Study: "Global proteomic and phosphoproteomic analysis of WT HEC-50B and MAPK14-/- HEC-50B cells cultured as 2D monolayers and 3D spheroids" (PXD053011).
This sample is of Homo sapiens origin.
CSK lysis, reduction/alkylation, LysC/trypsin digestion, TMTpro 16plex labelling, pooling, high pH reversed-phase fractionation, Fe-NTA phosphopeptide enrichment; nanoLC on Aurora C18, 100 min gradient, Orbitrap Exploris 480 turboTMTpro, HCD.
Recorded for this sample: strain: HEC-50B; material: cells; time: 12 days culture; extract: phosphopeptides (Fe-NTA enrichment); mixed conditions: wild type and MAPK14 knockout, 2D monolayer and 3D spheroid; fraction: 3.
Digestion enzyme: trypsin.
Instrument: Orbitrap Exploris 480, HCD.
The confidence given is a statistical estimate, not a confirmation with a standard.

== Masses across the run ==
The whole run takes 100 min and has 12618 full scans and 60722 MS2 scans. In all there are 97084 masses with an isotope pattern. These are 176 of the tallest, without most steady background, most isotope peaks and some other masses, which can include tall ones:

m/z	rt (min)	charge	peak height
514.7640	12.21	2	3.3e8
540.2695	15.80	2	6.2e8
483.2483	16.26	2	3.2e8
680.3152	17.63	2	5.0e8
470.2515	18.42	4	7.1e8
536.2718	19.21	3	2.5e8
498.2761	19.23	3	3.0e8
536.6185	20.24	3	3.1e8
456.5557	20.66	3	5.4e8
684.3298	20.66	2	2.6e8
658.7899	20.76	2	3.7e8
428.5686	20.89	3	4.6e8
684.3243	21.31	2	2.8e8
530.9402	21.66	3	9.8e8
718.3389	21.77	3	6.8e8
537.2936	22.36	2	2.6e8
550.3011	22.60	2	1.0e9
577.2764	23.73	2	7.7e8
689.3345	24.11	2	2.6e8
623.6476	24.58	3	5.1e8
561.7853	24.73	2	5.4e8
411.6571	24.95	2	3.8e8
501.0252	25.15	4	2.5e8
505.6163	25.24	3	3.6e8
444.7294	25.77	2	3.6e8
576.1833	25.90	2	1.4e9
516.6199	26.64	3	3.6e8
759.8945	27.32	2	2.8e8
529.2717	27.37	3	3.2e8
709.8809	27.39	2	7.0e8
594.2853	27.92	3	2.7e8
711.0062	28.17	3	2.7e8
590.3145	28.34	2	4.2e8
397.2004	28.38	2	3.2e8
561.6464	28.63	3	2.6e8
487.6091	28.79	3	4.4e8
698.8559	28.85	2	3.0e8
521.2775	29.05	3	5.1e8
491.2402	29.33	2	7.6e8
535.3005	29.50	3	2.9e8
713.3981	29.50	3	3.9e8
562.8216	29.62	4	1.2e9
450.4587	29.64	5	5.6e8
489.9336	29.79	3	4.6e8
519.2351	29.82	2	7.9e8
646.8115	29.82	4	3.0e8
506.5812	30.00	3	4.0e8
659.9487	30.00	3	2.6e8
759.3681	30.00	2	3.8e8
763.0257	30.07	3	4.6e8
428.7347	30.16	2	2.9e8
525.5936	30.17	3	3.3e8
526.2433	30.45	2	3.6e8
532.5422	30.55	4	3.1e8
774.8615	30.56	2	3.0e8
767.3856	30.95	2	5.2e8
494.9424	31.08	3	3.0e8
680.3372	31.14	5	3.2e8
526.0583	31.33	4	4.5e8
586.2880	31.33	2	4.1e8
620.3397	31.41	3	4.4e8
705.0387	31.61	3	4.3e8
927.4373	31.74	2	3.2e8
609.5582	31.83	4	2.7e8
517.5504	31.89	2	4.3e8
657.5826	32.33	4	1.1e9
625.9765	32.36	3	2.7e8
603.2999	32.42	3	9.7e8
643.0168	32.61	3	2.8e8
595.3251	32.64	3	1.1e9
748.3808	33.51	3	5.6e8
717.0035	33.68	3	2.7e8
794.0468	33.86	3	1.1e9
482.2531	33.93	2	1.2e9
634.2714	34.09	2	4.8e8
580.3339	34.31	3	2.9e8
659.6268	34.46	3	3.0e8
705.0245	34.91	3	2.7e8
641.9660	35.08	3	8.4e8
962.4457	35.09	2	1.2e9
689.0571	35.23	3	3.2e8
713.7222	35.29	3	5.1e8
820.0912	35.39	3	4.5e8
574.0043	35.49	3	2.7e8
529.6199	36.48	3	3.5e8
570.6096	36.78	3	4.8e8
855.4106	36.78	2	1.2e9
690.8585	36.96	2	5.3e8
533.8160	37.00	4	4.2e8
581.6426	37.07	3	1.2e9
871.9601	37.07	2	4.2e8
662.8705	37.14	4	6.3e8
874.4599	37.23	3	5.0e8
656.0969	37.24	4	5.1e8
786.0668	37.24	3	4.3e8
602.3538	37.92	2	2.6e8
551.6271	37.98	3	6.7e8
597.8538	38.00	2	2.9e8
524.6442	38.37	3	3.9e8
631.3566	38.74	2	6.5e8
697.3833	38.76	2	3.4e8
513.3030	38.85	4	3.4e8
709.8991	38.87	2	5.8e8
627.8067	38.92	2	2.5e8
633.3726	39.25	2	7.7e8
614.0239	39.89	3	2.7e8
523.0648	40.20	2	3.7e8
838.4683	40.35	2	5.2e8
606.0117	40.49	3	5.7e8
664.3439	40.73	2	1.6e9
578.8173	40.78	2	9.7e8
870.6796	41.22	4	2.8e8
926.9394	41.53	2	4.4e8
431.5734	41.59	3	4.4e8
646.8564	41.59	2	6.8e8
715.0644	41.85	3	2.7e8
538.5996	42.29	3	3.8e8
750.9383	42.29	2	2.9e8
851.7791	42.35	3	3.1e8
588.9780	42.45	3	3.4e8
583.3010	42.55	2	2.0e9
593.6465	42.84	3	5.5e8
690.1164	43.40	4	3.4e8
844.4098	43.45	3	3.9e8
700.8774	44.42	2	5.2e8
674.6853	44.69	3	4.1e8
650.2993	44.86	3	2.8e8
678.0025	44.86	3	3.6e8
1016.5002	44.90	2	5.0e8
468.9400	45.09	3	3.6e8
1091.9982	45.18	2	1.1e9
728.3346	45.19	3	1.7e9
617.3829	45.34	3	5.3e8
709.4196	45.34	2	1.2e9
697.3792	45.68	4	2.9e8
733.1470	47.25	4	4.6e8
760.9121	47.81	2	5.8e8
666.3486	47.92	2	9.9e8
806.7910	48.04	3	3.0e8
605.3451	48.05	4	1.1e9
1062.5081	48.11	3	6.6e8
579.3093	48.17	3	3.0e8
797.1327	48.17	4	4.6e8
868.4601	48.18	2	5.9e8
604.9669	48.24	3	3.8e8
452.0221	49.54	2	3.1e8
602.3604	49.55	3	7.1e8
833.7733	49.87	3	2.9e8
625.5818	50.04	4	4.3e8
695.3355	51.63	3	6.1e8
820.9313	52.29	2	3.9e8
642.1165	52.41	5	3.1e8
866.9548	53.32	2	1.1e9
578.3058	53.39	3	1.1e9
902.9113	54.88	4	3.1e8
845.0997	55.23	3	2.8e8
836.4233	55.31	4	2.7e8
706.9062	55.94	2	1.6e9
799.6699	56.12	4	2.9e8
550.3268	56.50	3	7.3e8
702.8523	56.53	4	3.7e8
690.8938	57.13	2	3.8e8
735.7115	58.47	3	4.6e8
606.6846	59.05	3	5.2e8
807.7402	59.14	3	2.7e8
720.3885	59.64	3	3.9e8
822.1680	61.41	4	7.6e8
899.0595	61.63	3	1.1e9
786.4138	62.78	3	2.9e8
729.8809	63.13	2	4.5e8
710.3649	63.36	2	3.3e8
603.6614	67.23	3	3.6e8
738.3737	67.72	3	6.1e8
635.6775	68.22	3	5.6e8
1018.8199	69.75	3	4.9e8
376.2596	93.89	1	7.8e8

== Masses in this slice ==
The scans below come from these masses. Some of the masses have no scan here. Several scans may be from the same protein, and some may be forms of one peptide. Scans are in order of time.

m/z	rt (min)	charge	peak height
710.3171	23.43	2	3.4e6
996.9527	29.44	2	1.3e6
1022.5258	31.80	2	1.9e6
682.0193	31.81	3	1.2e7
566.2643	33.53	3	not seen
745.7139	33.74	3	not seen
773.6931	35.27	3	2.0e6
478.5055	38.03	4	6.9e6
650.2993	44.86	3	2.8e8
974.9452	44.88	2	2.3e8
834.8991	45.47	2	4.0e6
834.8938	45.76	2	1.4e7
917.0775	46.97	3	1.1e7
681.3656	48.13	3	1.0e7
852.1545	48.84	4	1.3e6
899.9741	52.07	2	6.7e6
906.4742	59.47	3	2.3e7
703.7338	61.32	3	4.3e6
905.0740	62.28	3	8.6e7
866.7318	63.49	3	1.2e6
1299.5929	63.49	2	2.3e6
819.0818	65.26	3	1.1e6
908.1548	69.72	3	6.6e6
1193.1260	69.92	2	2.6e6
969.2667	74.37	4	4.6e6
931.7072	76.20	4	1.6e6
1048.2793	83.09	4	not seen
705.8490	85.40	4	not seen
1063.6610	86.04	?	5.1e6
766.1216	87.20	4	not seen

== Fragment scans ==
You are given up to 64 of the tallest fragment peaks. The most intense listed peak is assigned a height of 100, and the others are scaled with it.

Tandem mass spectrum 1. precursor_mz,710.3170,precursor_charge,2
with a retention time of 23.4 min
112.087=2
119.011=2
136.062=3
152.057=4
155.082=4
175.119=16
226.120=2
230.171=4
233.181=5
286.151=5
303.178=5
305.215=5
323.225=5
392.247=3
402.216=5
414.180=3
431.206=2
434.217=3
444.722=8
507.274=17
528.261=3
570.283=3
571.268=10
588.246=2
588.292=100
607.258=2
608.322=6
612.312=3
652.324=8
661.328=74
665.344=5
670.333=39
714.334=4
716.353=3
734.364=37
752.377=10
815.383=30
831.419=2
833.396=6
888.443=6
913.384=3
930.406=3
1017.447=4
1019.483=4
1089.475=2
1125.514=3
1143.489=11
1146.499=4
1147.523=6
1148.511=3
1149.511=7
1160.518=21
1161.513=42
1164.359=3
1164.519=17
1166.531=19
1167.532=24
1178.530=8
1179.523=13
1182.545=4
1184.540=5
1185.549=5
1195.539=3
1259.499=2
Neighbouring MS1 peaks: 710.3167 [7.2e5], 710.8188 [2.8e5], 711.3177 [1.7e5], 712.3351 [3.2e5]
Interpreted peaks: {"175.119": "y1 +R", "303.178": "y2 +Q", "434.217": "y3 +M", "588.292": "y5 +PG", "392.247": "b1 +(tmtpro)-S", "507.274": "b2 +D", "608.322": "b3 +T", "665.344": "b4 +G", "286.151": "y2-NH3", "571.268": "y5-NH3", "714.334": "y7-H3PO4", "815.383": "y8-H3PO4", "930.406": "y9-H3PO4", "734.364": "b5-H3PO4", "831.419": "b6-H3PO4", "888.443": "b7-H3PO4", "1019.483": "b8-H3PO4", "661.328": "precursor-H3PO4++", "155.082": "int PG", "414.180": "int PGMQ", "112.087": "immonium R-NH3", "305.215": "cleaved tag"}
Call: (tmtpro)-SDTGS(ph)PGMQR
Confidence: 0.99
Source protein: Kinesin-like protein KIF1B (KIF1B, O60333)

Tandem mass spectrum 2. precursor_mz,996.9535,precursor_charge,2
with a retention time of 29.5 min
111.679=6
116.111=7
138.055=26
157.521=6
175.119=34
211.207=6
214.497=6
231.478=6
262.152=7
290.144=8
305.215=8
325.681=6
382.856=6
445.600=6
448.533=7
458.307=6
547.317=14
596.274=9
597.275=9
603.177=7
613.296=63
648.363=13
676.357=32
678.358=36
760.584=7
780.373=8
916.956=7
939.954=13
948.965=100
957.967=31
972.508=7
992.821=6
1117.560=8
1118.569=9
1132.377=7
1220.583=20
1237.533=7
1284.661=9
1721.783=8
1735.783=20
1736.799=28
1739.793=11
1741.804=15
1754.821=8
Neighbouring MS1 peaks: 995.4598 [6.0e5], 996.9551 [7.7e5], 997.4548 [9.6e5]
Interpreted peaks: {"175.119": "y1 +R", "290.144": "y2 +D", "613.296": "y5 +PPE", "547.317": "b3 +(tmtpro)-GGQ", "676.357": "b4 +E", "972.508": "b8", "596.274": "y5-NH3", "648.363": "a4", "305.215": "cleaved tag"}
Call: (tmtpro)-GGQEPAGAGSPS(ph)PPEDR
Confidence: 0.60
Also possible: (tmtpro)-GGQEPAGAGS(ph)PSPPEDR, probability 0.30
Source protein: Isoform 2 of Protocadherin-1 (PCDH1, Q08174-2)

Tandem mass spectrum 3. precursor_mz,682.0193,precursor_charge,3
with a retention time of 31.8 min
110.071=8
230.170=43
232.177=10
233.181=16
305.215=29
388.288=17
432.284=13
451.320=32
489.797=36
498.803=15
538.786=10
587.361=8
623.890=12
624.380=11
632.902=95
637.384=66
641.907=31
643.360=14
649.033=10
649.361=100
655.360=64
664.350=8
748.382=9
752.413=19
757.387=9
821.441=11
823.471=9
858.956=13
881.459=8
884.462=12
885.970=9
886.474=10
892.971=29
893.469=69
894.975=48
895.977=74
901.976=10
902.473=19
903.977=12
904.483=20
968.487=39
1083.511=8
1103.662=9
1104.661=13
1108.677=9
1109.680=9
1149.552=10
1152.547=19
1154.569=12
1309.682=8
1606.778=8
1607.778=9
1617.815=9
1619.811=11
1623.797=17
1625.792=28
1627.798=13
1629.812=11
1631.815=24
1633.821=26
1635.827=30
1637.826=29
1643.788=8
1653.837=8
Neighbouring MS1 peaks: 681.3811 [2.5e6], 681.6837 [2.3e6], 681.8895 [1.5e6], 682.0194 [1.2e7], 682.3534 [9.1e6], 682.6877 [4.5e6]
Interpreted peaks: {"451.320": "y1 +K(tmtpro)", "637.384": "y3 +GE", "752.413": "y4 +D", "881.459": "y5 +E", "968.487": "y6 +S", "1083.511": "y7 +D", "538.786": "b4++", "432.284": "b3-H3PO4++", "489.797": "b4-H3PO4++", "1309.682": "b7-H3PO4", "748.382": "b9-H3PO4++", "649.361": "precursor-H3PO4+++", "305.215": "cleaved tag"}
Call: (tmtpro)-GK(tmtpro)S(ph)DSEDGEK(tmtpro)
Confidence: 0.99
Source protein: AP-3 complex subunit beta-1 (AP3B1, O00203)

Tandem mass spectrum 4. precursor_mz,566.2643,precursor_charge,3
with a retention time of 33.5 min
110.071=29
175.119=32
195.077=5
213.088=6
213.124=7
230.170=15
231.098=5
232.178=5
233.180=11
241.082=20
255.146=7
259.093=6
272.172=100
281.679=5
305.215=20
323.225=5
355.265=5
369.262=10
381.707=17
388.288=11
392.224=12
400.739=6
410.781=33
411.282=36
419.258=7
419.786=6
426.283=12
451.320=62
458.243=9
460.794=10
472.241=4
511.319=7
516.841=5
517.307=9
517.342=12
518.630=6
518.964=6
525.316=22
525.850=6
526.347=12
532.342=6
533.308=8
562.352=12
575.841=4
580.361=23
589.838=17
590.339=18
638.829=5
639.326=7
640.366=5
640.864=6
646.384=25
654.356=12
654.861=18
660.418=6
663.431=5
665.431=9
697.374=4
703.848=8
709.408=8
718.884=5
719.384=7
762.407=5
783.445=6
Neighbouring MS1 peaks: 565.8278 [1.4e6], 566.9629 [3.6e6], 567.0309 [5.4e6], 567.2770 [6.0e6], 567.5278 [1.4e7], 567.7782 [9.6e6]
Interpreted peaks: {"175.119": "y1 +R", "272.172": "y2 +P", "419.258": "b1 +(tmtpro)-N", "532.342": "b2 +L", "646.384": "b3 +N", "783.445": "b4 +H", "392.224": "b4++", "472.241": "b5++ +C(cam)", "255.146": "y2-NH3", "110.071": "immonium H", "305.215": "cleaved tag"}
Call: (tmtpro)-NLNHC(cam)IS(ph)SDPR
Confidence: 0.50
Also possible: (tmtpro)-NLNHC(cam)ISS(ph)DPR, probability 0.45
Source protein: Histone deacetylase 4 (HDAC4, P56524)

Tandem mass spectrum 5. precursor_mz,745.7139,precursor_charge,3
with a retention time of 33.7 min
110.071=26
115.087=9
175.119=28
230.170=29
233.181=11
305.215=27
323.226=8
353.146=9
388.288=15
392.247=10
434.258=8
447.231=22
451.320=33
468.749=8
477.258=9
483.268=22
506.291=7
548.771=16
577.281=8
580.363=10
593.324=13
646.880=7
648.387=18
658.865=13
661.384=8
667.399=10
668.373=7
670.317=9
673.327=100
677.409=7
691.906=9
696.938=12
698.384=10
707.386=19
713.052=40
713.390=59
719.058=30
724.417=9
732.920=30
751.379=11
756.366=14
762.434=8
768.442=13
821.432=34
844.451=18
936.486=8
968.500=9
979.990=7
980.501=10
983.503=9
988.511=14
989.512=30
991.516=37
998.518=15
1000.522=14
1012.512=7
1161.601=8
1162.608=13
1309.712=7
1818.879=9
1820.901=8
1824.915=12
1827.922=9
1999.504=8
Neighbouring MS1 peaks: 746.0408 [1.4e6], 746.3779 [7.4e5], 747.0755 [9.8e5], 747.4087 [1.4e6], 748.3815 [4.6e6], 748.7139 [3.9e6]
Interpreted peaks: {"175.119": "y1 +R", "447.231": "y4 +ANS", "673.327": "y6 +PE", "392.247": "b1 +(tmtpro)-S", "506.291": "b2 +N", "593.324": "b3 +S", "821.432": "b5 +LD", "756.366": "y7-H3PO4", "658.865": "y9-H3PO4++", "732.920": "b8-H3PO4++", "713.052": "precursor-H3PO4+++", "305.215": "cleaved tag", "713.390": "precursor-H3PO4+++ isotope"}
Call: (tmtpro)-SNSLDQK(tmtpro)T(ph)PEANSR
Confidence: 0.99
Source protein: Kinesin-like protein KIF1B (KIF1B, O60333)

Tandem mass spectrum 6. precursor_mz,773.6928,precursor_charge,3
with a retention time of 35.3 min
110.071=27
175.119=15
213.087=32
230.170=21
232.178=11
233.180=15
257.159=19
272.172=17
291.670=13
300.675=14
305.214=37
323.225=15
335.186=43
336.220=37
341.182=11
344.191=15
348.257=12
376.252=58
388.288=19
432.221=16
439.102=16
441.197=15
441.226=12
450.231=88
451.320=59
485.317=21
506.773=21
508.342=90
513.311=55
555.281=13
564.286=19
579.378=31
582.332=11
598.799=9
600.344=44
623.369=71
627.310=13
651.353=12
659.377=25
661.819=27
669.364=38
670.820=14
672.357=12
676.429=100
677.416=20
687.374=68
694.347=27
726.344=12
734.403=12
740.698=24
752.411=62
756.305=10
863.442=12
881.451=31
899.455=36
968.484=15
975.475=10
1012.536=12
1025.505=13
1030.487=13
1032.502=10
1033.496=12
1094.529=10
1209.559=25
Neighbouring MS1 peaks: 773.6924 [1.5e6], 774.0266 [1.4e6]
Interpreted peaks: {"451.320": "y1 +K(tmtpro)", "508.342": "y2 +G", "623.369": "y3 +D", "752.411": "y4 +E", "881.451": "y5 +E", "441.226": "y5++", "968.484": "y6 +S", "1025.505": "y7 +G", "376.252": "b1 +(tmtpro)-A", "513.311": "b2 +H", "257.159": "b2++", "600.344": "b3 +S", "300.675": "b3++", "687.374": "b4 +S", "344.191": "b4++", "899.455": "b6 +PD", "450.231": "b6++", "1012.536": "b7 +L", "506.773": "b7++", "564.286": "b8++ +D", "734.403": "y4-H2O", "863.442": "y5-H2O", "432.221": "y5-H2O++", "1094.529": "y8-H3PO4", "1209.559": "y9-H3PO4", "661.819": "y10-H3PO4++", "582.332": "b3-H2O", "291.670": "b3-H2O++", "669.364": "b4-H2O", "335.186": "b4-H2O++", "555.281": "b8-H2O++", "598.799": "b9-H3PO4++", "627.310": "b10-H3PO4++", "670.820": "b11-H3PO4++", "348.257": "a1", "485.317": "a2", "659.377": "a4", "213.087": "int PD", "441.197": "int PDLD", "110.071": "immonium H", "305.214": "cleaved tag"}
Call: (tmtpro)-AHSSPDLDS(ph)GSEEDGK(tmtpro)
Confidence: 0.99
Source protein: Leucine-rich repeats and immunoglobulin-like domains protein 3 (LRIG3, Q6UXM1)

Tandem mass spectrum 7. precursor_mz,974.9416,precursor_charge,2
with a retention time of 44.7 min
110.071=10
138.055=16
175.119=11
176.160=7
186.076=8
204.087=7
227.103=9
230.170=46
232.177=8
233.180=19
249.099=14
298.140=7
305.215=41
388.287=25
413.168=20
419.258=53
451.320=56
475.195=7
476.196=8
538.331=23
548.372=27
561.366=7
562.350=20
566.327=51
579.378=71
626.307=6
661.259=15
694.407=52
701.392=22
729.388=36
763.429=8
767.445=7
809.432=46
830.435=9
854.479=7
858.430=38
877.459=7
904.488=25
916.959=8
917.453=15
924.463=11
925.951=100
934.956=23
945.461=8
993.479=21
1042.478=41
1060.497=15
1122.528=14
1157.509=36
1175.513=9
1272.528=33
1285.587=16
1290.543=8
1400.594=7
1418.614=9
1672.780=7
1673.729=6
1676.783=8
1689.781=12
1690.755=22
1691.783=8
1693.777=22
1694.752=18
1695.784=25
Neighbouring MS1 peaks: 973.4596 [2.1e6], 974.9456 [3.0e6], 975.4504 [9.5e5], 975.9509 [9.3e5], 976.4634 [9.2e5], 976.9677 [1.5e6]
Interpreted peaks: {"451.320": "y1 +K(tmtpro)", "579.378": "y2 +Q", "694.407": "y3 +D", "809.432": "y4 +D", "924.463": "y5 +D", "419.258": "b1 +(tmtpro)-N", "566.327": "b2 +F", "729.388": "b3 +Y", "858.430": "b4 +E", "561.366": "y2-H2O", "562.350": "y2-NH3", "993.479": "y6-H3PO4", "1122.528": "y7-H3PO4", "1285.587": "y8-H3PO4", "1042.478": "b6-H3PO4", "1157.509": "b7-H3PO4", "1272.528": "b8-H3PO4", "1400.594": "b9-H3PO4", "538.331": "a2", "701.392": "a3", "830.435": "a4", "925.951": "precursor-H3PO4++", "305.215": "cleaved tag"}
Call: (tmtpro)-NFYES(ph)DDDQK(tmtpro)
Confidence: 0.99
Source protein: AP-3 complex subunit beta-1 (AP3B1, O00203)

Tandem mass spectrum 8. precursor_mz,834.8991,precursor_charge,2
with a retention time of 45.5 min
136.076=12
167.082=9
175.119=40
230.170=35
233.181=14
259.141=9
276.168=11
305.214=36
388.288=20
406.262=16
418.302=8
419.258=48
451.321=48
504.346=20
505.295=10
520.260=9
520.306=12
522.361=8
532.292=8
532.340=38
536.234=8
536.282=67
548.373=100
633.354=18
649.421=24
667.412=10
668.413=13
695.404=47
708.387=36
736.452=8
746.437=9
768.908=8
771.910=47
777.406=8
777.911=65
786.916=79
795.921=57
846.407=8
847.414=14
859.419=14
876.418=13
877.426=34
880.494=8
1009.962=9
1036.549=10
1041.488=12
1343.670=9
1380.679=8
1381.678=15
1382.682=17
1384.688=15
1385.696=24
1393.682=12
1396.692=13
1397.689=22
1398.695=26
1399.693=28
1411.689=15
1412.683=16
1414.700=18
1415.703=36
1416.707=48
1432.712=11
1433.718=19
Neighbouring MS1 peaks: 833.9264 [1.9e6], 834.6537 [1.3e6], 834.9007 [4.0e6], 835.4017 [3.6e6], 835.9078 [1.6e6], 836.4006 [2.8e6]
Interpreted peaks: {"175.119": "y1 +R", "276.168": "y2 +T", "536.282": "y4 +PY", "419.258": "b1 +(tmtpro)-N", "532.340": "b2 +L", "695.404": "b3 +Y", "259.141": "y2-NH3", "876.418": "y8-H3PO4", "504.346": "a2", "667.412": "a3", "136.076": "immonium Y", "305.214": "cleaved tag"}
Call: (tmtpro)-NLYPSSS(ph)PYTR
Confidence: 0.70
Also possible: (tmtpro)-NLYPSS(ph)SPYTR, probability 0.15; (tmtpro)-NLYPS(ph)SSPYTR, probability 0.10
Source protein: Protein SGT1 homolog (SUGT1, Q9Y2Z0)

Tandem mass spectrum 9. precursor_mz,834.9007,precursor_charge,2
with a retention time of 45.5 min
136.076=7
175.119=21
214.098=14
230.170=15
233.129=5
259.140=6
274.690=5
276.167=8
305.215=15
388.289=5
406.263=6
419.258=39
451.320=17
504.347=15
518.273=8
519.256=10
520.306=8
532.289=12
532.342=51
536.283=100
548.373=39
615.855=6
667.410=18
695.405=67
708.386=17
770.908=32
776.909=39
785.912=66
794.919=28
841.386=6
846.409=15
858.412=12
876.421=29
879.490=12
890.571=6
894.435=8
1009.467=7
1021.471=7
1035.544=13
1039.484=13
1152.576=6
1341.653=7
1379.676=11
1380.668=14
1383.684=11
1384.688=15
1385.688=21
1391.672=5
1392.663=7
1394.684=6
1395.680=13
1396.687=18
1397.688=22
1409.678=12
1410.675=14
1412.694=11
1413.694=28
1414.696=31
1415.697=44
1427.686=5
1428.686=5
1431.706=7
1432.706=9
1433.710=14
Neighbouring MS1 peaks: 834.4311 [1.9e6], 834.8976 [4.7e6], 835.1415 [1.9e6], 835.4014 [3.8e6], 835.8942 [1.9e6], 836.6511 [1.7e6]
Interpreted peaks: {"175.119": "y1 +R", "276.167": "y2 +T", "536.283": "y4 +PY", "419.258": "b1 +(tmtpro)-N", "532.342": "b2 +L", "695.405": "b3 +Y", "879.490": "b5 +PS", "259.140": "y2-NH3", "518.273": "y4-H2O", "519.256": "y4-NH3", "876.421": "y8-H3PO4", "1039.484": "y9-H3PO4", "1152.576": "y10-H3PO4", "1035.544": "b7-H3PO4", "504.347": "a2", "667.410": "a3", "785.912": "precursor-H3PO4++", "136.076": "immonium Y", "305.215": "cleaved tag"}
Call: (tmtpro)-NLYPSSS(ph)PYTR
Confidence: 0.85
Also possible: (tmtpro)-NLYPSS(ph)SPYTR, probability 0.10
Source protein: Protein SGT1 homolog (SUGT1, Q9Y2Z0)

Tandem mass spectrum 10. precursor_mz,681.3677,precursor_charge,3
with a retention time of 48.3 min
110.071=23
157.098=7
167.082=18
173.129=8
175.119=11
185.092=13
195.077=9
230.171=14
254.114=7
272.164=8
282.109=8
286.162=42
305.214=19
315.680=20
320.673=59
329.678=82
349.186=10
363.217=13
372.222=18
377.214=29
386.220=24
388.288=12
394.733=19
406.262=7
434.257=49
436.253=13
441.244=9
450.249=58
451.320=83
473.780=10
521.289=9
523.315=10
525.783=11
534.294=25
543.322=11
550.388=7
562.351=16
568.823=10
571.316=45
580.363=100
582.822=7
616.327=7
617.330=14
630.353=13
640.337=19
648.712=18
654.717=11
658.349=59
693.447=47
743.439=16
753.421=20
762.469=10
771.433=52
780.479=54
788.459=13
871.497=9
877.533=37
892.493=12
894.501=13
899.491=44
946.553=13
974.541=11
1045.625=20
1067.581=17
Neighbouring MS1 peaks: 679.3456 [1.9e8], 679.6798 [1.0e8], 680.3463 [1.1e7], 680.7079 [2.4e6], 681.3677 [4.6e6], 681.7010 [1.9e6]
Interpreted peaks: {"451.320": "y1 +K(tmtpro)", "580.363": "y2 +E", "693.447": "y3 +L", "780.479": "y4 +S", "877.533": "y5 +P", "434.257": "b1 +(tmtpro)-E", "571.316": "b2 +H", "286.162": "b2++", "658.349": "b3 +S", "329.678": "b3++", "771.433": "b4 +L", "386.220": "b4++", "899.491": "b5 +Q", "450.249": "b5++", "562.351": "y2-H2O", "762.469": "y4-H2O", "946.553": "y6-H3PO4", "473.780": "y6-H3PO4++", "1045.625": "y7-H3PO4", "523.315": "y7-H3PO4++", "640.337": "b3-H2O", "320.673": "b3-H2O++", "753.421": "b4-H2O", "377.214": "b4-H2O++", "441.244": "b5-H2O++", "1067.581": "b7-H3PO4", "534.294": "b7-H3PO4++", "582.822": "b8-H3PO4++", "406.262": "a1", "543.322": "a2", "630.353": "a3", "743.439": "a4", "871.497": "a5", "648.712": "precursor-H3PO4+++", "157.098": "int PS-CO", "167.082": "int PS-H2O", "185.092": "int PS", "110.071": "immonium H", "305.214": "cleaved tag"}
Call: (tmtpro)-EHSLQVS(ph)PSLEK(tmtpro)
Confidence: 0.99
Source protein: Kinesin-like protein KIF20A (KIF20A, O95235)

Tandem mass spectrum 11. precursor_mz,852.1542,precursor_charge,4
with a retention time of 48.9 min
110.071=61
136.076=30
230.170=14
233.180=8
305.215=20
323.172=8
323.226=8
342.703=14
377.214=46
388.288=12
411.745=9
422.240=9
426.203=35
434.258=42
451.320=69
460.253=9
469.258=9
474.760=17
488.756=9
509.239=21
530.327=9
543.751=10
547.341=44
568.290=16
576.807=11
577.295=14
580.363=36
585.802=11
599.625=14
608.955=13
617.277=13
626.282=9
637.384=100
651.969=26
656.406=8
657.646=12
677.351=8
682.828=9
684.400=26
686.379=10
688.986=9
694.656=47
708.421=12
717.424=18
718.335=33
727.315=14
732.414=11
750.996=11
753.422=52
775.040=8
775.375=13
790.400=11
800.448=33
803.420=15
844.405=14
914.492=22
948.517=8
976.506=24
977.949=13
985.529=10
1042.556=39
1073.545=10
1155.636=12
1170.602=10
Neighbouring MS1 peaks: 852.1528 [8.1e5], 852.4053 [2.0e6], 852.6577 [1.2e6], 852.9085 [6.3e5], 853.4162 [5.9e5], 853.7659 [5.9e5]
Interpreted peaks: {"451.320": "y1 +K(tmtpro)", "580.363": "y2 +E", "637.384": "y3 +G", "800.448": "y4 +Y", "914.492": "y5 +N", "985.529": "y6 +A", "1042.556": "y7 +G", "1155.636": "y8 +L", "434.258": "b1 +(tmtpro)-E", "547.341": "b2 +L", "684.400": "b3 +H", "342.703": "b3++", "426.203": "b4++ +S(ph)", "626.282": "b8++", "682.828": "b9++ +L", "727.315": "b16+++", "750.996": "b17+++ +A", "753.422": "b4-H3PO4", "377.214": "b4-H3PO4++", "469.258": "b6-H3PO4++", "509.239": "b6-H2O++", "577.295": "b8-H3PO4++", "617.277": "b8-H2O++", "677.351": "b10-H3PO4++", "844.405": "b13-H3PO4++", "656.406": "a3", "110.071": "immonium H", "136.076": "immonium Y", "305.215": "cleaved tag"}
Call: (tmtpro)-ELHS(ph)PSSELSSC(cam)SHEQALGANYGEK(tmtpro)
Confidence: 0.99
Source protein: ETS translocation variant 5 (ETV5, P41161)

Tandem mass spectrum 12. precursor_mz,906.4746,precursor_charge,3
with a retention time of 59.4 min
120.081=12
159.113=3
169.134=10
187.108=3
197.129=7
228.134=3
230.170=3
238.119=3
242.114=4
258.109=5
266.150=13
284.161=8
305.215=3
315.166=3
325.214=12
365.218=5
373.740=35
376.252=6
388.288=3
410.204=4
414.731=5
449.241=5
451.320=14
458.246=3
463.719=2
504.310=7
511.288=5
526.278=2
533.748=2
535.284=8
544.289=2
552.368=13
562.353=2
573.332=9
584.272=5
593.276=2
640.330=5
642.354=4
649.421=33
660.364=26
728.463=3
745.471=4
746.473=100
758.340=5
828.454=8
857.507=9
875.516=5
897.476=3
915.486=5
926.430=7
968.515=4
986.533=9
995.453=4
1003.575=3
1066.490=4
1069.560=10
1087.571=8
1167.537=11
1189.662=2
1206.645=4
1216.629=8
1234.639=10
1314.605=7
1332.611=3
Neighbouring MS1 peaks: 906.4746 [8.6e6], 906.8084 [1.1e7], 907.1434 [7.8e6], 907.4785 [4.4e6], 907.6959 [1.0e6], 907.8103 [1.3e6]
Interpreted peaks: {"451.320": "y1 +K(tmtpro)", "552.368": "y2 +T", "649.421": "y3 +P", "325.214": "y3++", "746.473": "y4 +P", "373.740": "y4++", "875.516": "y5 +E", "1003.575": "y6 +Q", "376.252": "b1 +(tmtpro)-A", "504.310": "b2 +Q", "758.340": "b4 +SS(ph)", "926.430": "b6 +PA", "1332.611": "b10", "728.463": "y4-H2O", "857.507": "y5-H2O", "573.332": "b3-H2O", "660.364": "b4-H3PO4", "828.454": "b6-H3PO4", "915.486": "b7-H3PO4", "995.453": "b7-H2O", "1066.490": "b8-H2O", "1087.571": "b9-H3PO4", "1167.537": "b9-H2O", "1234.639": "b10-H3PO4", "1314.605": "b10-H2O", "159.113": "int VS-CO", "169.134": "int PV-CO", "187.108": "int VS", "197.129": "int PV", "228.134": "int VQ", "258.109": "int QE", "266.150": "int PVS-H2O", "284.161": "int PVS", "315.166": "int SVQ", "511.288": "int PVSVQ", "640.330": "int PVSVQE", "120.081": "immonium F", "305.215": "cleaved tag"}
Call: (tmtpro)-AQSS(ph)PASATFPVSVQEPPTK(tmtpro)
Confidence: 0.50
Also possible: (tmtpro)-AQS(ph)SPASATFPVSVQEPPTK(tmtpro), probability 0.45
Source protein: Histone deacetylase 4 (HDAC4, P56524)

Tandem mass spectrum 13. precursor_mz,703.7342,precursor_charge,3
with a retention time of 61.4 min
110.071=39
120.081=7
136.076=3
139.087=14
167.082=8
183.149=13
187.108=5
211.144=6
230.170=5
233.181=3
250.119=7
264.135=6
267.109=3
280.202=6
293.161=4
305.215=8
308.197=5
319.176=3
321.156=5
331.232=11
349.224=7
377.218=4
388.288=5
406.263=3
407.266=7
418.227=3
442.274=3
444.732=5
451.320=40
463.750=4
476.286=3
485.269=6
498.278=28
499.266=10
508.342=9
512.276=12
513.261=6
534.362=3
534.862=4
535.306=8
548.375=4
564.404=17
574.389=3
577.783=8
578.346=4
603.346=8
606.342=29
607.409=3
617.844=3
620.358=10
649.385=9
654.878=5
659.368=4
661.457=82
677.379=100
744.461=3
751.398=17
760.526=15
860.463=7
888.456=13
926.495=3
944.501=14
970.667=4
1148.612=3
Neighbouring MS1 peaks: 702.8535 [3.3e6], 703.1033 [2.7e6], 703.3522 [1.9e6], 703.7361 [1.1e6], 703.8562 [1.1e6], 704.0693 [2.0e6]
Interpreted peaks: {"451.320": "y1 +K(tmtpro)", "564.404": "y2 +L", "661.457": "y3 +P", "331.232": "y3++", "760.526": "y4 +V", "970.667": "y6 +PI", "534.362": "y7++ +P", "406.263": "b1 +(tmtpro)-T", "535.306": "b2 +E", "606.342": "b3 +A", "677.379": "b4 +A", "659.368": "b4-H2O", "944.501": "b7-H3PO4", "578.346": "a3", "649.385": "a4", "183.149": "int PI-CO", "211.144": "int PI", "308.197": "int PPI", "407.266": "int PPIV", "305.215": "cleaved tag", "534.862": "y7++ isotope"}
Call: (tmtpro)-TEAAPTS(ph)PPIVPLK(tmtpro)
Confidence: 0.80
Also possible: (tmtpro)-TEAAPT(ph)SPPIVPLK(tmtpro), probability 0.15
Source protein: KAT8 regulatory NSL complex subunit 1 (KANSL1, Q7Z3B3)

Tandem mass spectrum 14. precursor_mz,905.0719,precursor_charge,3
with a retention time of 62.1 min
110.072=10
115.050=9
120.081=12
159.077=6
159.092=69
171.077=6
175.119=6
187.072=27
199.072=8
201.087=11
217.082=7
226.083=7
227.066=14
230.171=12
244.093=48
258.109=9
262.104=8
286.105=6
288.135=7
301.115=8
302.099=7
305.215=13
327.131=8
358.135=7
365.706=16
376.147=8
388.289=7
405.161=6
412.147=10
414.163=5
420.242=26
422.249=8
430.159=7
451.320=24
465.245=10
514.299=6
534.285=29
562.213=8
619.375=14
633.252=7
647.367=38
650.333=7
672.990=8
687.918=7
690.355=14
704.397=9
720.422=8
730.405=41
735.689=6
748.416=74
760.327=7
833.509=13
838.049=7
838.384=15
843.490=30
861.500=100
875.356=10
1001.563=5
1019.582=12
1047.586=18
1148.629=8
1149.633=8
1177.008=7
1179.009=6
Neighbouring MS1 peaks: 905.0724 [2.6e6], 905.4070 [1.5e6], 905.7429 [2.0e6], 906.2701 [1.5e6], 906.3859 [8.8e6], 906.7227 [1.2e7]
Interpreted peaks: {"262.104": "y2 +EN", "376.147": "y4 +GG", "562.213": "y6 +GE", "633.252": "y7 +A", "420.242": "b1 +(tmtpro)-D", "534.285": "b2 +N", "647.367": "b3 +L", "748.416": "b4 +T", "861.500": "b5 +L", "1047.586": "b6 +W", "1148.629": "b7 +T", "115.050": "y1-H2O", "244.093": "y2-H2O", "301.115": "y3-H2O", "302.099": "y3-NH3", "358.135": "y4-H2O", "730.405": "b4-H2O", "843.490": "b5-H2O", "619.375": "a3", "720.422": "a4", "833.509": "a5", "1019.582": "a6", "159.077": "int GE-CO", "187.072": "int GE", "199.072": "int DT-H2O", "201.087": "int EA", "217.082": "int DT", "258.109": "int EAG", "288.135": "int WT", "405.161": "int TSDT", "430.159": "int QGDE", "514.299": "int LTLW", "159.092": "immonium W", "305.215": "cleaved tag", "1149.633": "b7 isotope"}
Call: (tmtpro)-DNLTLWTSDTQGDEAEAGEGGEN
Confidence: 0.99
Source protein: 14-3-3 protein zeta/delta (YWHAZ, P63104)

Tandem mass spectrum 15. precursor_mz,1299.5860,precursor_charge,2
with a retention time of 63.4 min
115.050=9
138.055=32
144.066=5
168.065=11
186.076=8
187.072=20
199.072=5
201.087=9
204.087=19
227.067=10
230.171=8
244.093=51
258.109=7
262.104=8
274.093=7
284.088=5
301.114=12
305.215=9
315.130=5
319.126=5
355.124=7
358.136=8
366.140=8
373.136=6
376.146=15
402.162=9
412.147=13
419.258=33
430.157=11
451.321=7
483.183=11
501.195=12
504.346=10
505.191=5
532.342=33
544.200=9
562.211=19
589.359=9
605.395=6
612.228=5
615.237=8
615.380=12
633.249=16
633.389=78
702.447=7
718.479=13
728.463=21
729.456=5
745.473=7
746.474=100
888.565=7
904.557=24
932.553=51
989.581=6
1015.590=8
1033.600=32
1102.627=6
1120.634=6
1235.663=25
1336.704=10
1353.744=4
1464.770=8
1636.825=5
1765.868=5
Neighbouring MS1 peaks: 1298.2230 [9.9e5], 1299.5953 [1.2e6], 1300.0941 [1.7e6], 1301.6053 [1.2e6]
Compared with scan 14, this peptide measures about 115.04 Da lighter. The peaks in common include that scan's y2, y4, y6 and y7. Moved by the same mass: scan 14's b2 to 419.258 (b1 here), b3 to 532.342 (b2 here), b4 to 633.389 (b3 here), b5 to 746.474 (b4 here), b6 to 932.553 (b5 here).
Interpreted peaks: {"262.104": "y2 +EN", "319.126": "y3 +G", "376.146": "y4 +G", "505.191": "y5 +E", "562.211": "y6 +G", "633.249": "y7 +A", "419.258": "b1 +(tmtpro)-N", "532.342": "b2 +L", "633.389": "b3 +T", "746.474": "b4 +L", "932.553": "b5 +W", "1033.600": "b6 +T", "1120.634": "b7 +S", "1235.663": "b8 +D", "1336.704": "b9 +T", "1464.770": "b10 +Q", "1636.825": "b12 +GD", "1765.868": "b13 +E", "115.050": "y1-H2O", "244.093": "y2-H2O", "301.114": "y3-H2O", "358.136": "y4-H2O", "544.200": "y6-H2O", "615.237": "y7-H2O", "615.380": "b3-H2O", "728.463": "b4-H2O", "1015.590": "b6-H2O", "1102.627": "b7-H2O", "504.346": "a2", "605.395": "a3", "718.479": "a4", "904.557": "a5", "187.072": "int GE", "201.087": "int EA", "258.109": "int EAG", "315.130": "int AGEG", "373.136": "int GDEA", "402.162": "int DTQG", "430.157": "int QGDE", "305.215": "cleaved tag"}
Call: (tmtpro)-NLTLWTSDTQGDEAEAGEGGEN
Confidence: 0.99
Source protein: 14-3-3 protein zeta/delta (YWHAZ, P63104)

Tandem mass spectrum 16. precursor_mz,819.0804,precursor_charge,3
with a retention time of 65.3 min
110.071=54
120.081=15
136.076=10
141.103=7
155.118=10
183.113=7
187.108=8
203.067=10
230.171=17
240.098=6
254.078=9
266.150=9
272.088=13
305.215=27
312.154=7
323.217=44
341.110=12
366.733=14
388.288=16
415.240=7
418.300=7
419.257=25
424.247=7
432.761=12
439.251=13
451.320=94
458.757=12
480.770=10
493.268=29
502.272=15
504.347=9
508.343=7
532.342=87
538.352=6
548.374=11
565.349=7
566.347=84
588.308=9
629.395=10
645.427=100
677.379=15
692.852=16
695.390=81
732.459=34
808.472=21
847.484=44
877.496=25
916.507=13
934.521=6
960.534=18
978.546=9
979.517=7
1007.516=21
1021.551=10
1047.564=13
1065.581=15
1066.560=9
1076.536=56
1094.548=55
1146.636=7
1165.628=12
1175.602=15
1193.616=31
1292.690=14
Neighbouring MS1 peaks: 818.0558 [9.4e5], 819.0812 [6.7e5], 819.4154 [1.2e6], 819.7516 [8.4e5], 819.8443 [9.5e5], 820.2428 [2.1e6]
Interpreted peaks: {"451.320": "y1 +K(tmtpro)", "566.347": "y2 +D", "695.390": "y3 +E", "808.472": "y4 +L", "419.257": "b1 +(tmtpro)-N", "532.342": "b2 +L", "645.427": "b3 +L", "732.459": "b4 +S", "847.484": "b5 +D", "1007.516": "b6 +C(cam)", "1094.548": "b7 +S", "1193.616": "b8 +V", "1292.690": "b9 +V", "677.379": "y3-H2O", "877.496": "y5-H3PO4", "439.251": "y5-H3PO4++", "978.546": "y6-H3PO4", "1065.581": "y7-H3PO4", "1175.602": "b8-H2O", "504.347": "a2", "979.517": "a6", "1066.560": "a7", "1165.628": "a8", "187.108": "int SV", "203.067": "int SD", "305.215": "cleaved tag"}
Call: (tmtpro)-NLLSDC(cam)SVVSTS(ph)LEDK(tmtpro)
Confidence: 0.85
Also possible: (tmtpro)-NLLSDC(cam)SVVS(ph)TSLEDK(tmtpro), probability 0.10
Source protein: Kinesin-like protein KIF20A (KIF20A, O95235)

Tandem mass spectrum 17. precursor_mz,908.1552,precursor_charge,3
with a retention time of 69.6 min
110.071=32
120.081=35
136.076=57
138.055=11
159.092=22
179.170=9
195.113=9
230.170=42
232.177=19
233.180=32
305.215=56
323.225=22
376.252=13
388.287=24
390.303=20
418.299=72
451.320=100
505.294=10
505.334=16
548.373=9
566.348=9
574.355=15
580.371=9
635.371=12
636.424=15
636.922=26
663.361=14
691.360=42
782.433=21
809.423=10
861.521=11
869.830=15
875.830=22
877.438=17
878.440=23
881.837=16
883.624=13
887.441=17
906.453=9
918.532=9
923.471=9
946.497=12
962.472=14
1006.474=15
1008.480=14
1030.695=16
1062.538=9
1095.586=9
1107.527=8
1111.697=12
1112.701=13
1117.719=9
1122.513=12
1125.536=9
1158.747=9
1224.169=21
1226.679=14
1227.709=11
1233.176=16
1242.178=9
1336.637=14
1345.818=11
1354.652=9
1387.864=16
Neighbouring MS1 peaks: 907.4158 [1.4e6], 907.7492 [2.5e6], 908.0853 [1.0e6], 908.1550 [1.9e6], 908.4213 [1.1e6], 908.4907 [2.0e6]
Interpreted peaks: {"451.320": "y1 +K(tmtpro)", "883.624": "y2 +K(tmtpro)", "1030.695": "y3 +F", "1158.747": "y4 +Q", "636.424": "y5++ +L", "418.299": "b1 +(tmtpro)-L", "505.334": "b2 +S", "574.355": "b3-H3PO4", "962.472": "b7-H3PO4", "1125.536": "b8-H3PO4", "390.303": "a1", "120.081": "immonium F", "136.076": "immonium Y", "305.215": "cleaved tag"}
Call: (tmtpro)-LSS(ph)TDDGYIDLQFK(tmtpro)K(tmtpro)
Confidence: 0.75
Also possible: (tmtpro)-LSST(ph)DDGYIDLQFK(tmtpro)K(tmtpro), probability 0.20
Source protein: Transmembrane protein 230 (TMEM230, Q96A57)

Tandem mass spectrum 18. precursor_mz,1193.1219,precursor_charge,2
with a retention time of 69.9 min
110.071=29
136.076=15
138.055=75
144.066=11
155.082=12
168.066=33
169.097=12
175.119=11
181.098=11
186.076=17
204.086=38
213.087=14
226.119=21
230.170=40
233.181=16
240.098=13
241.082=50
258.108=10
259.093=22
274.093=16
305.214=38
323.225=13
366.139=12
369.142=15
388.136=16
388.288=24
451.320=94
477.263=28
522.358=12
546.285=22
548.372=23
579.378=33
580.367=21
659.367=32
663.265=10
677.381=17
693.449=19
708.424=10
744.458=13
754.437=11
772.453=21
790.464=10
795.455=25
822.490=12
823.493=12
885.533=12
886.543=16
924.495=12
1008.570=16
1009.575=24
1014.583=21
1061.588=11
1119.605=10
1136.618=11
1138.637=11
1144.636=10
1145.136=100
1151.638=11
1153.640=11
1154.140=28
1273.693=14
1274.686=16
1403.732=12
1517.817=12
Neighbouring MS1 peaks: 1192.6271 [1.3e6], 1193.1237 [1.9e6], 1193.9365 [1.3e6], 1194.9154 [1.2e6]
Interpreted peaks: {"451.320": "y1 +K(tmtpro)", "580.367": "y2 +E", "693.449": "y3 +L", "822.490": "y4 +E", "1008.570": "y5 +W", "1136.618": "y6 +Q", "1273.693": "y7 +H", "477.263": "b2 +(tmtpro)-GD", "1119.605": "y6-NH3", "546.285": "b3-H3PO4", "659.367": "b4-H3PO4", "772.453": "b5-H3PO4", "885.533": "b6-H3PO4", "1014.583": "b7-H3PO4", "1151.638": "b8-H3PO4", "110.071": "immonium H", "305.214": "cleaved tag", "823.493": "y4 isotope", "1274.686": "y7 isotope"}
Call: (tmtpro)-GDS(ph)LILEHQWELEK(tmtpro)
Confidence: 0.99
Source protein: Kinesin-like protein KIF1B (KIF1B, O60333)

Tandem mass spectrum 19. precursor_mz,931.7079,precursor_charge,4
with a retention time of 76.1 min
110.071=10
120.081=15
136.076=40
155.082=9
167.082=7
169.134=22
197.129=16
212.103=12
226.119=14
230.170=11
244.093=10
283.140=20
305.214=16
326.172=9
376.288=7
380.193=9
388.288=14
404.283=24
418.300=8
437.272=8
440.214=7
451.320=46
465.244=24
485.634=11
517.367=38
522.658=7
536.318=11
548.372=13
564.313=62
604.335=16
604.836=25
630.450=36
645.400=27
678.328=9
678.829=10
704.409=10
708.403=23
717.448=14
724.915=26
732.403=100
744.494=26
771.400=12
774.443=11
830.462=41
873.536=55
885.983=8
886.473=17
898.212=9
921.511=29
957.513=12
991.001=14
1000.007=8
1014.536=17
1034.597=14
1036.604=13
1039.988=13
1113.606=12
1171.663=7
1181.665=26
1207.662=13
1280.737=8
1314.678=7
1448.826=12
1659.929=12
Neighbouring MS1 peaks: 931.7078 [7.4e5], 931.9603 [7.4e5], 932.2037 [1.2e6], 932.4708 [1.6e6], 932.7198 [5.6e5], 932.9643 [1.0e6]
Interpreted peaks: {"451.320": "y1 +K(tmtpro)", "708.403": "y3 +PC(cam)", "404.283": "b1 +(tmtpro)-V", "517.367": "b2 +L", "630.450": "b3 +L", "744.494": "b4 +N", "873.536": "b5 +E", "1036.604": "b6 +Y", "1207.662": "b8 +NG", "678.328": "y9-H3PO4++", "376.288": "a1", "244.093": "int ADG", "283.140": "int NPA", "326.172": "int DLP", "440.214": "int PVEN", "136.076": "immonium Y", "305.214": "cleaved tag", "678.829": "y9-H3PO4++ isotope"}
Call: (tmtpro)-VLLNEYNGIDLPVENPADGTRS(ph)PS(ph)PC(cam)K(tmtpro)
Confidence: 0.70
Also possible: (tmtpro)-VLLNEYNGIDLPVENPADGT(ph)RSPS(ph)PC(cam)K(tmtpro), probability 0.10; (tmtpro)-VLLNEYNGIDLPVENPADGT(ph)RS(ph)PSPC(cam)K(tmtpro), probability 0.10
Source protein: PR domain zinc finger protein 2 (PRDM2, Q13029)

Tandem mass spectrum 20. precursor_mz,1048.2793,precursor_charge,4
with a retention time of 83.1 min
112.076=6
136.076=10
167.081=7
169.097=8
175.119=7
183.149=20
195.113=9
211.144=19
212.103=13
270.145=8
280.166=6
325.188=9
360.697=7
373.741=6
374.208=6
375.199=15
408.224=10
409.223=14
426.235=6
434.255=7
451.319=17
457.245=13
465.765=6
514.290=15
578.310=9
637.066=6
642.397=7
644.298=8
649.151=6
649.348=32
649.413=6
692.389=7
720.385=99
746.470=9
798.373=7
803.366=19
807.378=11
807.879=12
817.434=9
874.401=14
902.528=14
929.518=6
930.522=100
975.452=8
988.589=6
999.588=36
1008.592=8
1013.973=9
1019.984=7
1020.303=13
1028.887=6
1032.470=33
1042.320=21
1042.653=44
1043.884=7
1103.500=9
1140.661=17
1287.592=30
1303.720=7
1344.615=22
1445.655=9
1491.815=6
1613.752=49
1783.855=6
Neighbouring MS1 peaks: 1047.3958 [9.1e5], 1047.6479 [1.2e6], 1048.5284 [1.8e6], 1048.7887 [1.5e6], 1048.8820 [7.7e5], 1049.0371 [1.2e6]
Interpreted peaks: {"175.119": "y1 +R", "375.199": "y3 +AE", "803.366": "y7", "874.401": "y8 +A", "975.452": "y9 +T", "1032.470": "y10 +G", "1103.500": "y11 +A", "1287.592": "y13 +PS", "644.298": "y13++", "1344.615": "y14 +G", "1445.655": "y15 +T", "1613.752": "y17 +PA", "807.378": "y17++", "1783.855": "y19 +GL", "434.255": "b1 +(tmtpro)-E", "578.310": "b3 +GS", "649.348": "b4 +A", "720.385": "b5 +A", "817.434": "b6 +P", "930.522": "b7 +L", "1140.661": "b9 +PL", "1303.720": "b10 +Y", "798.373": "y17-H2O++", "692.389": "a5", "902.528": "a7", "169.097": "int AP", "183.149": "int PL-CO", "211.144": "int PL", "212.103": "int PN", "270.145": "int PAT", "325.188": "int LPN", "374.208": "int PLY", "426.235": "int PNIT", "136.076": "immonium Y", "807.879": "y17++ isotope"}
Call: (tmtpro)-EGSAAPLPLYTS(ph)PSLPNITLGLPATGPSAGTAGQQDAER
Confidence: 0.45
Also possible: (tmtpro)-EGSAAPLPLYTSPS(ph)LPNITLGLPATGPSAGTAGQQDAER, probability 0.35; (tmtpro)-EGSAAPLPLYTSPSLPNIT(ph)LGLPATGPSAGTAGQQDAER, probability 0.10
Source protein: Histone deacetylase 4 (HDAC4, P56524)

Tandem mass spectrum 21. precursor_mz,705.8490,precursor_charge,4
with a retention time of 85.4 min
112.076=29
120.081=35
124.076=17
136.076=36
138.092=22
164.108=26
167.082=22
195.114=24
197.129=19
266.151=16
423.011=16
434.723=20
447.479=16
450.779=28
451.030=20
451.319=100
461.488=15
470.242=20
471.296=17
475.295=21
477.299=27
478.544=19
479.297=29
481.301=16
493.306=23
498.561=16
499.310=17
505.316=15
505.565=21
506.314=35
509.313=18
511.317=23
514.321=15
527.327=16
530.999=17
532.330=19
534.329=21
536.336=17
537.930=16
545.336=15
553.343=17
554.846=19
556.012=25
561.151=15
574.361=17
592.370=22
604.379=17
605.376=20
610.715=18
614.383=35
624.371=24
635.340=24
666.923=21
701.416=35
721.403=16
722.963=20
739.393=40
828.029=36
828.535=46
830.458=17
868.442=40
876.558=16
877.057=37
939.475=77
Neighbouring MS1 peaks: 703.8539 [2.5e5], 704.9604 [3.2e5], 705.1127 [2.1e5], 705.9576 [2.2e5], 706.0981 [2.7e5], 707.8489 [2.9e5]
Interpreted peaks: {"451.319": "y1 +K(tmtpro)", "614.383": "y2 +Y", "701.416": "y3 +S", "830.458": "y4 +E", "477.299": "b2 +(tmtpro)-TA", "624.371": "b3 +F", "739.393": "b4 +D", "868.442": "b5 +E", "939.475": "b6 +A", "120.081": "immonium F", "136.076": "immonium Y"}
Call: (tmtpro)-TAFDEAIAELDTLS(ph)EESYK(tmtpro)
Confidence: 0.70
Also possible: (tmtpro)-TAFDEAIAELDT(ph)LSEESYK(tmtpro), probability 0.30
Source protein: 14-3-3 protein zeta/delta (YWHAZ, P63104)

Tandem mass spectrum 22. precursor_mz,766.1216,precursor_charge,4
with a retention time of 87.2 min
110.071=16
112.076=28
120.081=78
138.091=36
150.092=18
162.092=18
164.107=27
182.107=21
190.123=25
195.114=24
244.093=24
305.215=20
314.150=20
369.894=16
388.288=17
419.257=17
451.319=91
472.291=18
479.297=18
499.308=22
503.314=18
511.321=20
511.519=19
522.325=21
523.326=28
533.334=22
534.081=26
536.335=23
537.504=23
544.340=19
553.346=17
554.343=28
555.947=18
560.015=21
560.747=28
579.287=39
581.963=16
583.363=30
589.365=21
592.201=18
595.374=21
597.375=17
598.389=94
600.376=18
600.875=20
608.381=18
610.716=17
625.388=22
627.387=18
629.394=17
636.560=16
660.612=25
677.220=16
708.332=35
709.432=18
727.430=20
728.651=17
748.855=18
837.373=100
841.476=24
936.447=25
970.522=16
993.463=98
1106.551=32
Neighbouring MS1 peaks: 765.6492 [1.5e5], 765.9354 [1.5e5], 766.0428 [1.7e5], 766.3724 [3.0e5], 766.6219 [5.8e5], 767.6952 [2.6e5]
Interpreted peaks: {"451.319": "y1 +K(tmtpro)", "598.389": "y2 +F", "727.430": "y3 +E", "841.476": "y4 +N", "970.522": "y5 +E", "419.257": "b1 +(tmtpro)-N", "579.287": "b2 +C(cam)", "708.332": "b3 +E", "837.373": "b4 +E", "936.447": "b5 +V", "993.463": "b6 +G", "1106.551": "b7 +L", "120.081": "immonium F", "305.215": "cleaved tag"}
Call: (tmtpro)-NC(cam)EEVGLFNELAS(ph)PFENEFK(tmtpro)
Confidence: 0.99
Source protein: Cyclic AMP-dependent transcription factor ATF-2 (ATF2, P15336)

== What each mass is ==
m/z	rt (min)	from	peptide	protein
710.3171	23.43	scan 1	(tmtpro)-SDTGS(ph)PGMQR	KIF1B
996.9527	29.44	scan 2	(tmtpro)-GGQEPAGAGSPS(ph)PPEDR (site uncertain)	PCDH1
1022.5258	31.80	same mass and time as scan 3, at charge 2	(tmtpro)-GK(tmtpro)S(ph)DSEDGEK(tmtpro)	AP3B1
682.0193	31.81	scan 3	(tmtpro)-GK(tmtpro)S(ph)DSEDGEK(tmtpro)	AP3B1
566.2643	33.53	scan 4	(tmtpro)-NLNHC(cam)IS(ph)SDPR (site uncertain)	HDAC4
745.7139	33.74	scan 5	(tmtpro)-SNSLDQK(tmtpro)T(ph)PEANSR	KIF1B
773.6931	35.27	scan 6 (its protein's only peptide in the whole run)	(tmtpro)-AHSSPDLDS(ph)GSEEDGK(tmtpro)	LRIG3 (rests on one peptide)
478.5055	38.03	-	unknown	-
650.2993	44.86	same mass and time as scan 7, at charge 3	(tmtpro)-NFYES(ph)DDDQK(tmtpro)	AP3B1
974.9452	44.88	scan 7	(tmtpro)-NFYES(ph)DDDQK(tmtpro)	AP3B1
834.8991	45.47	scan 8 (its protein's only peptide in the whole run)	(tmtpro)-NLYPSSS(ph)PYTR (site uncertain)	SUGT1 (rests on one peptide)
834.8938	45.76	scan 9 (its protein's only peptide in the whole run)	(tmtpro)-NLYPSSS(ph)PYTR (site uncertain)	SUGT1 (rests on one peptide)
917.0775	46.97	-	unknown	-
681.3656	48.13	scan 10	(tmtpro)-EHSLQVS(ph)PSLEK(tmtpro)	KIF20A
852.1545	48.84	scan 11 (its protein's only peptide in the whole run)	(tmtpro)-ELHS(ph)PSSELSSC(cam)SHEQALGANYGEK(tmtpro)	ETV5 (rests on one peptide)
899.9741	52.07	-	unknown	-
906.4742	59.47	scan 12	(tmtpro)-AQSS(ph)PASATFPVSVQEPPTK(tmtpro) (site uncertain)	HDAC4
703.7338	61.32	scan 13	(tmtpro)-TEAAPTS(ph)PPIVPLK(tmtpro) (site uncertain)	KANSL1
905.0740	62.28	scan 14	(tmtpro)-DNLTLWTSDTQGDEAEAGEGGEN	YWHAZ
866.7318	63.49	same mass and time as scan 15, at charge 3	(tmtpro)-NLTLWTSDTQGDEAEAGEGGEN	YWHAZ
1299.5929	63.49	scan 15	(tmtpro)-NLTLWTSDTQGDEAEAGEGGEN	YWHAZ
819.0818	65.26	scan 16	(tmtpro)-NLLSDC(cam)SVVSTS(ph)LEDK(tmtpro) (site uncertain)	KIF20A
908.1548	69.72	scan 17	(tmtpro)-LSS(ph)TDDGYIDLQFK(tmtpro)K(tmtpro) (site uncertain)	TMEM230
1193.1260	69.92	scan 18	(tmtpro)-GDS(ph)LILEHQWELEK(tmtpro)	KIF1B
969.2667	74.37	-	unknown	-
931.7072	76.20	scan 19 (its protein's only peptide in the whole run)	(tmtpro)-VLLNEYNGIDLPVENPADGTRS(ph)PS(ph)PC(cam)K(tmtpro) (site uncertain)	PRDM2 (rests on one peptide)
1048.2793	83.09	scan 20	(tmtpro)-EGSAAPLPLYTS(ph)PSLPNITLGLPATGPSAGTAGQQDAER (site uncertain)	HDAC4
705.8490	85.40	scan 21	(tmtpro)-TAFDEAIAELDTLS(ph)EESYK(tmtpro) (site uncertain)	YWHAZ
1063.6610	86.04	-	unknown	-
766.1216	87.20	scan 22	(tmtpro)-NC(cam)EEVGLFNELAS(ph)PFENEFK(tmtpro)	ATF2

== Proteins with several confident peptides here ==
- Scans 1, 5 and 18: 3 peptides of Kinesin-like protein KIF1B (KIF1B, O60333). These scans cover residues 1450-1459, 1485-1498 and 1643-1656 of its 1816 residues.
- Scans 3 and 7: 2 peptides of AP-3 complex subunit beta-1 (AP3B1, O00203). These scans cover residues 272-281 and 748-757 of its 1094 residues.
- Scans 4, 12 and 20: 3 peptides of Histone deacetylase 4 (HDAC4, P56524). These scans cover residues 190-200, 337-375 and 630-649 of its 1084 residues.
- Scans 10 and 16: 2 peptides of Kinesin-like protein KIF20A (KIF20A, O95235). These scans cover residues 38-53 and 526-537 of its 890 residues.
- Scans 14, 15 and 21: 3 peptides of 14-3-3 protein zeta/delta (YWHAZ, P63104). These scans cover residues 194-212 and 223-245 of its 245 residues.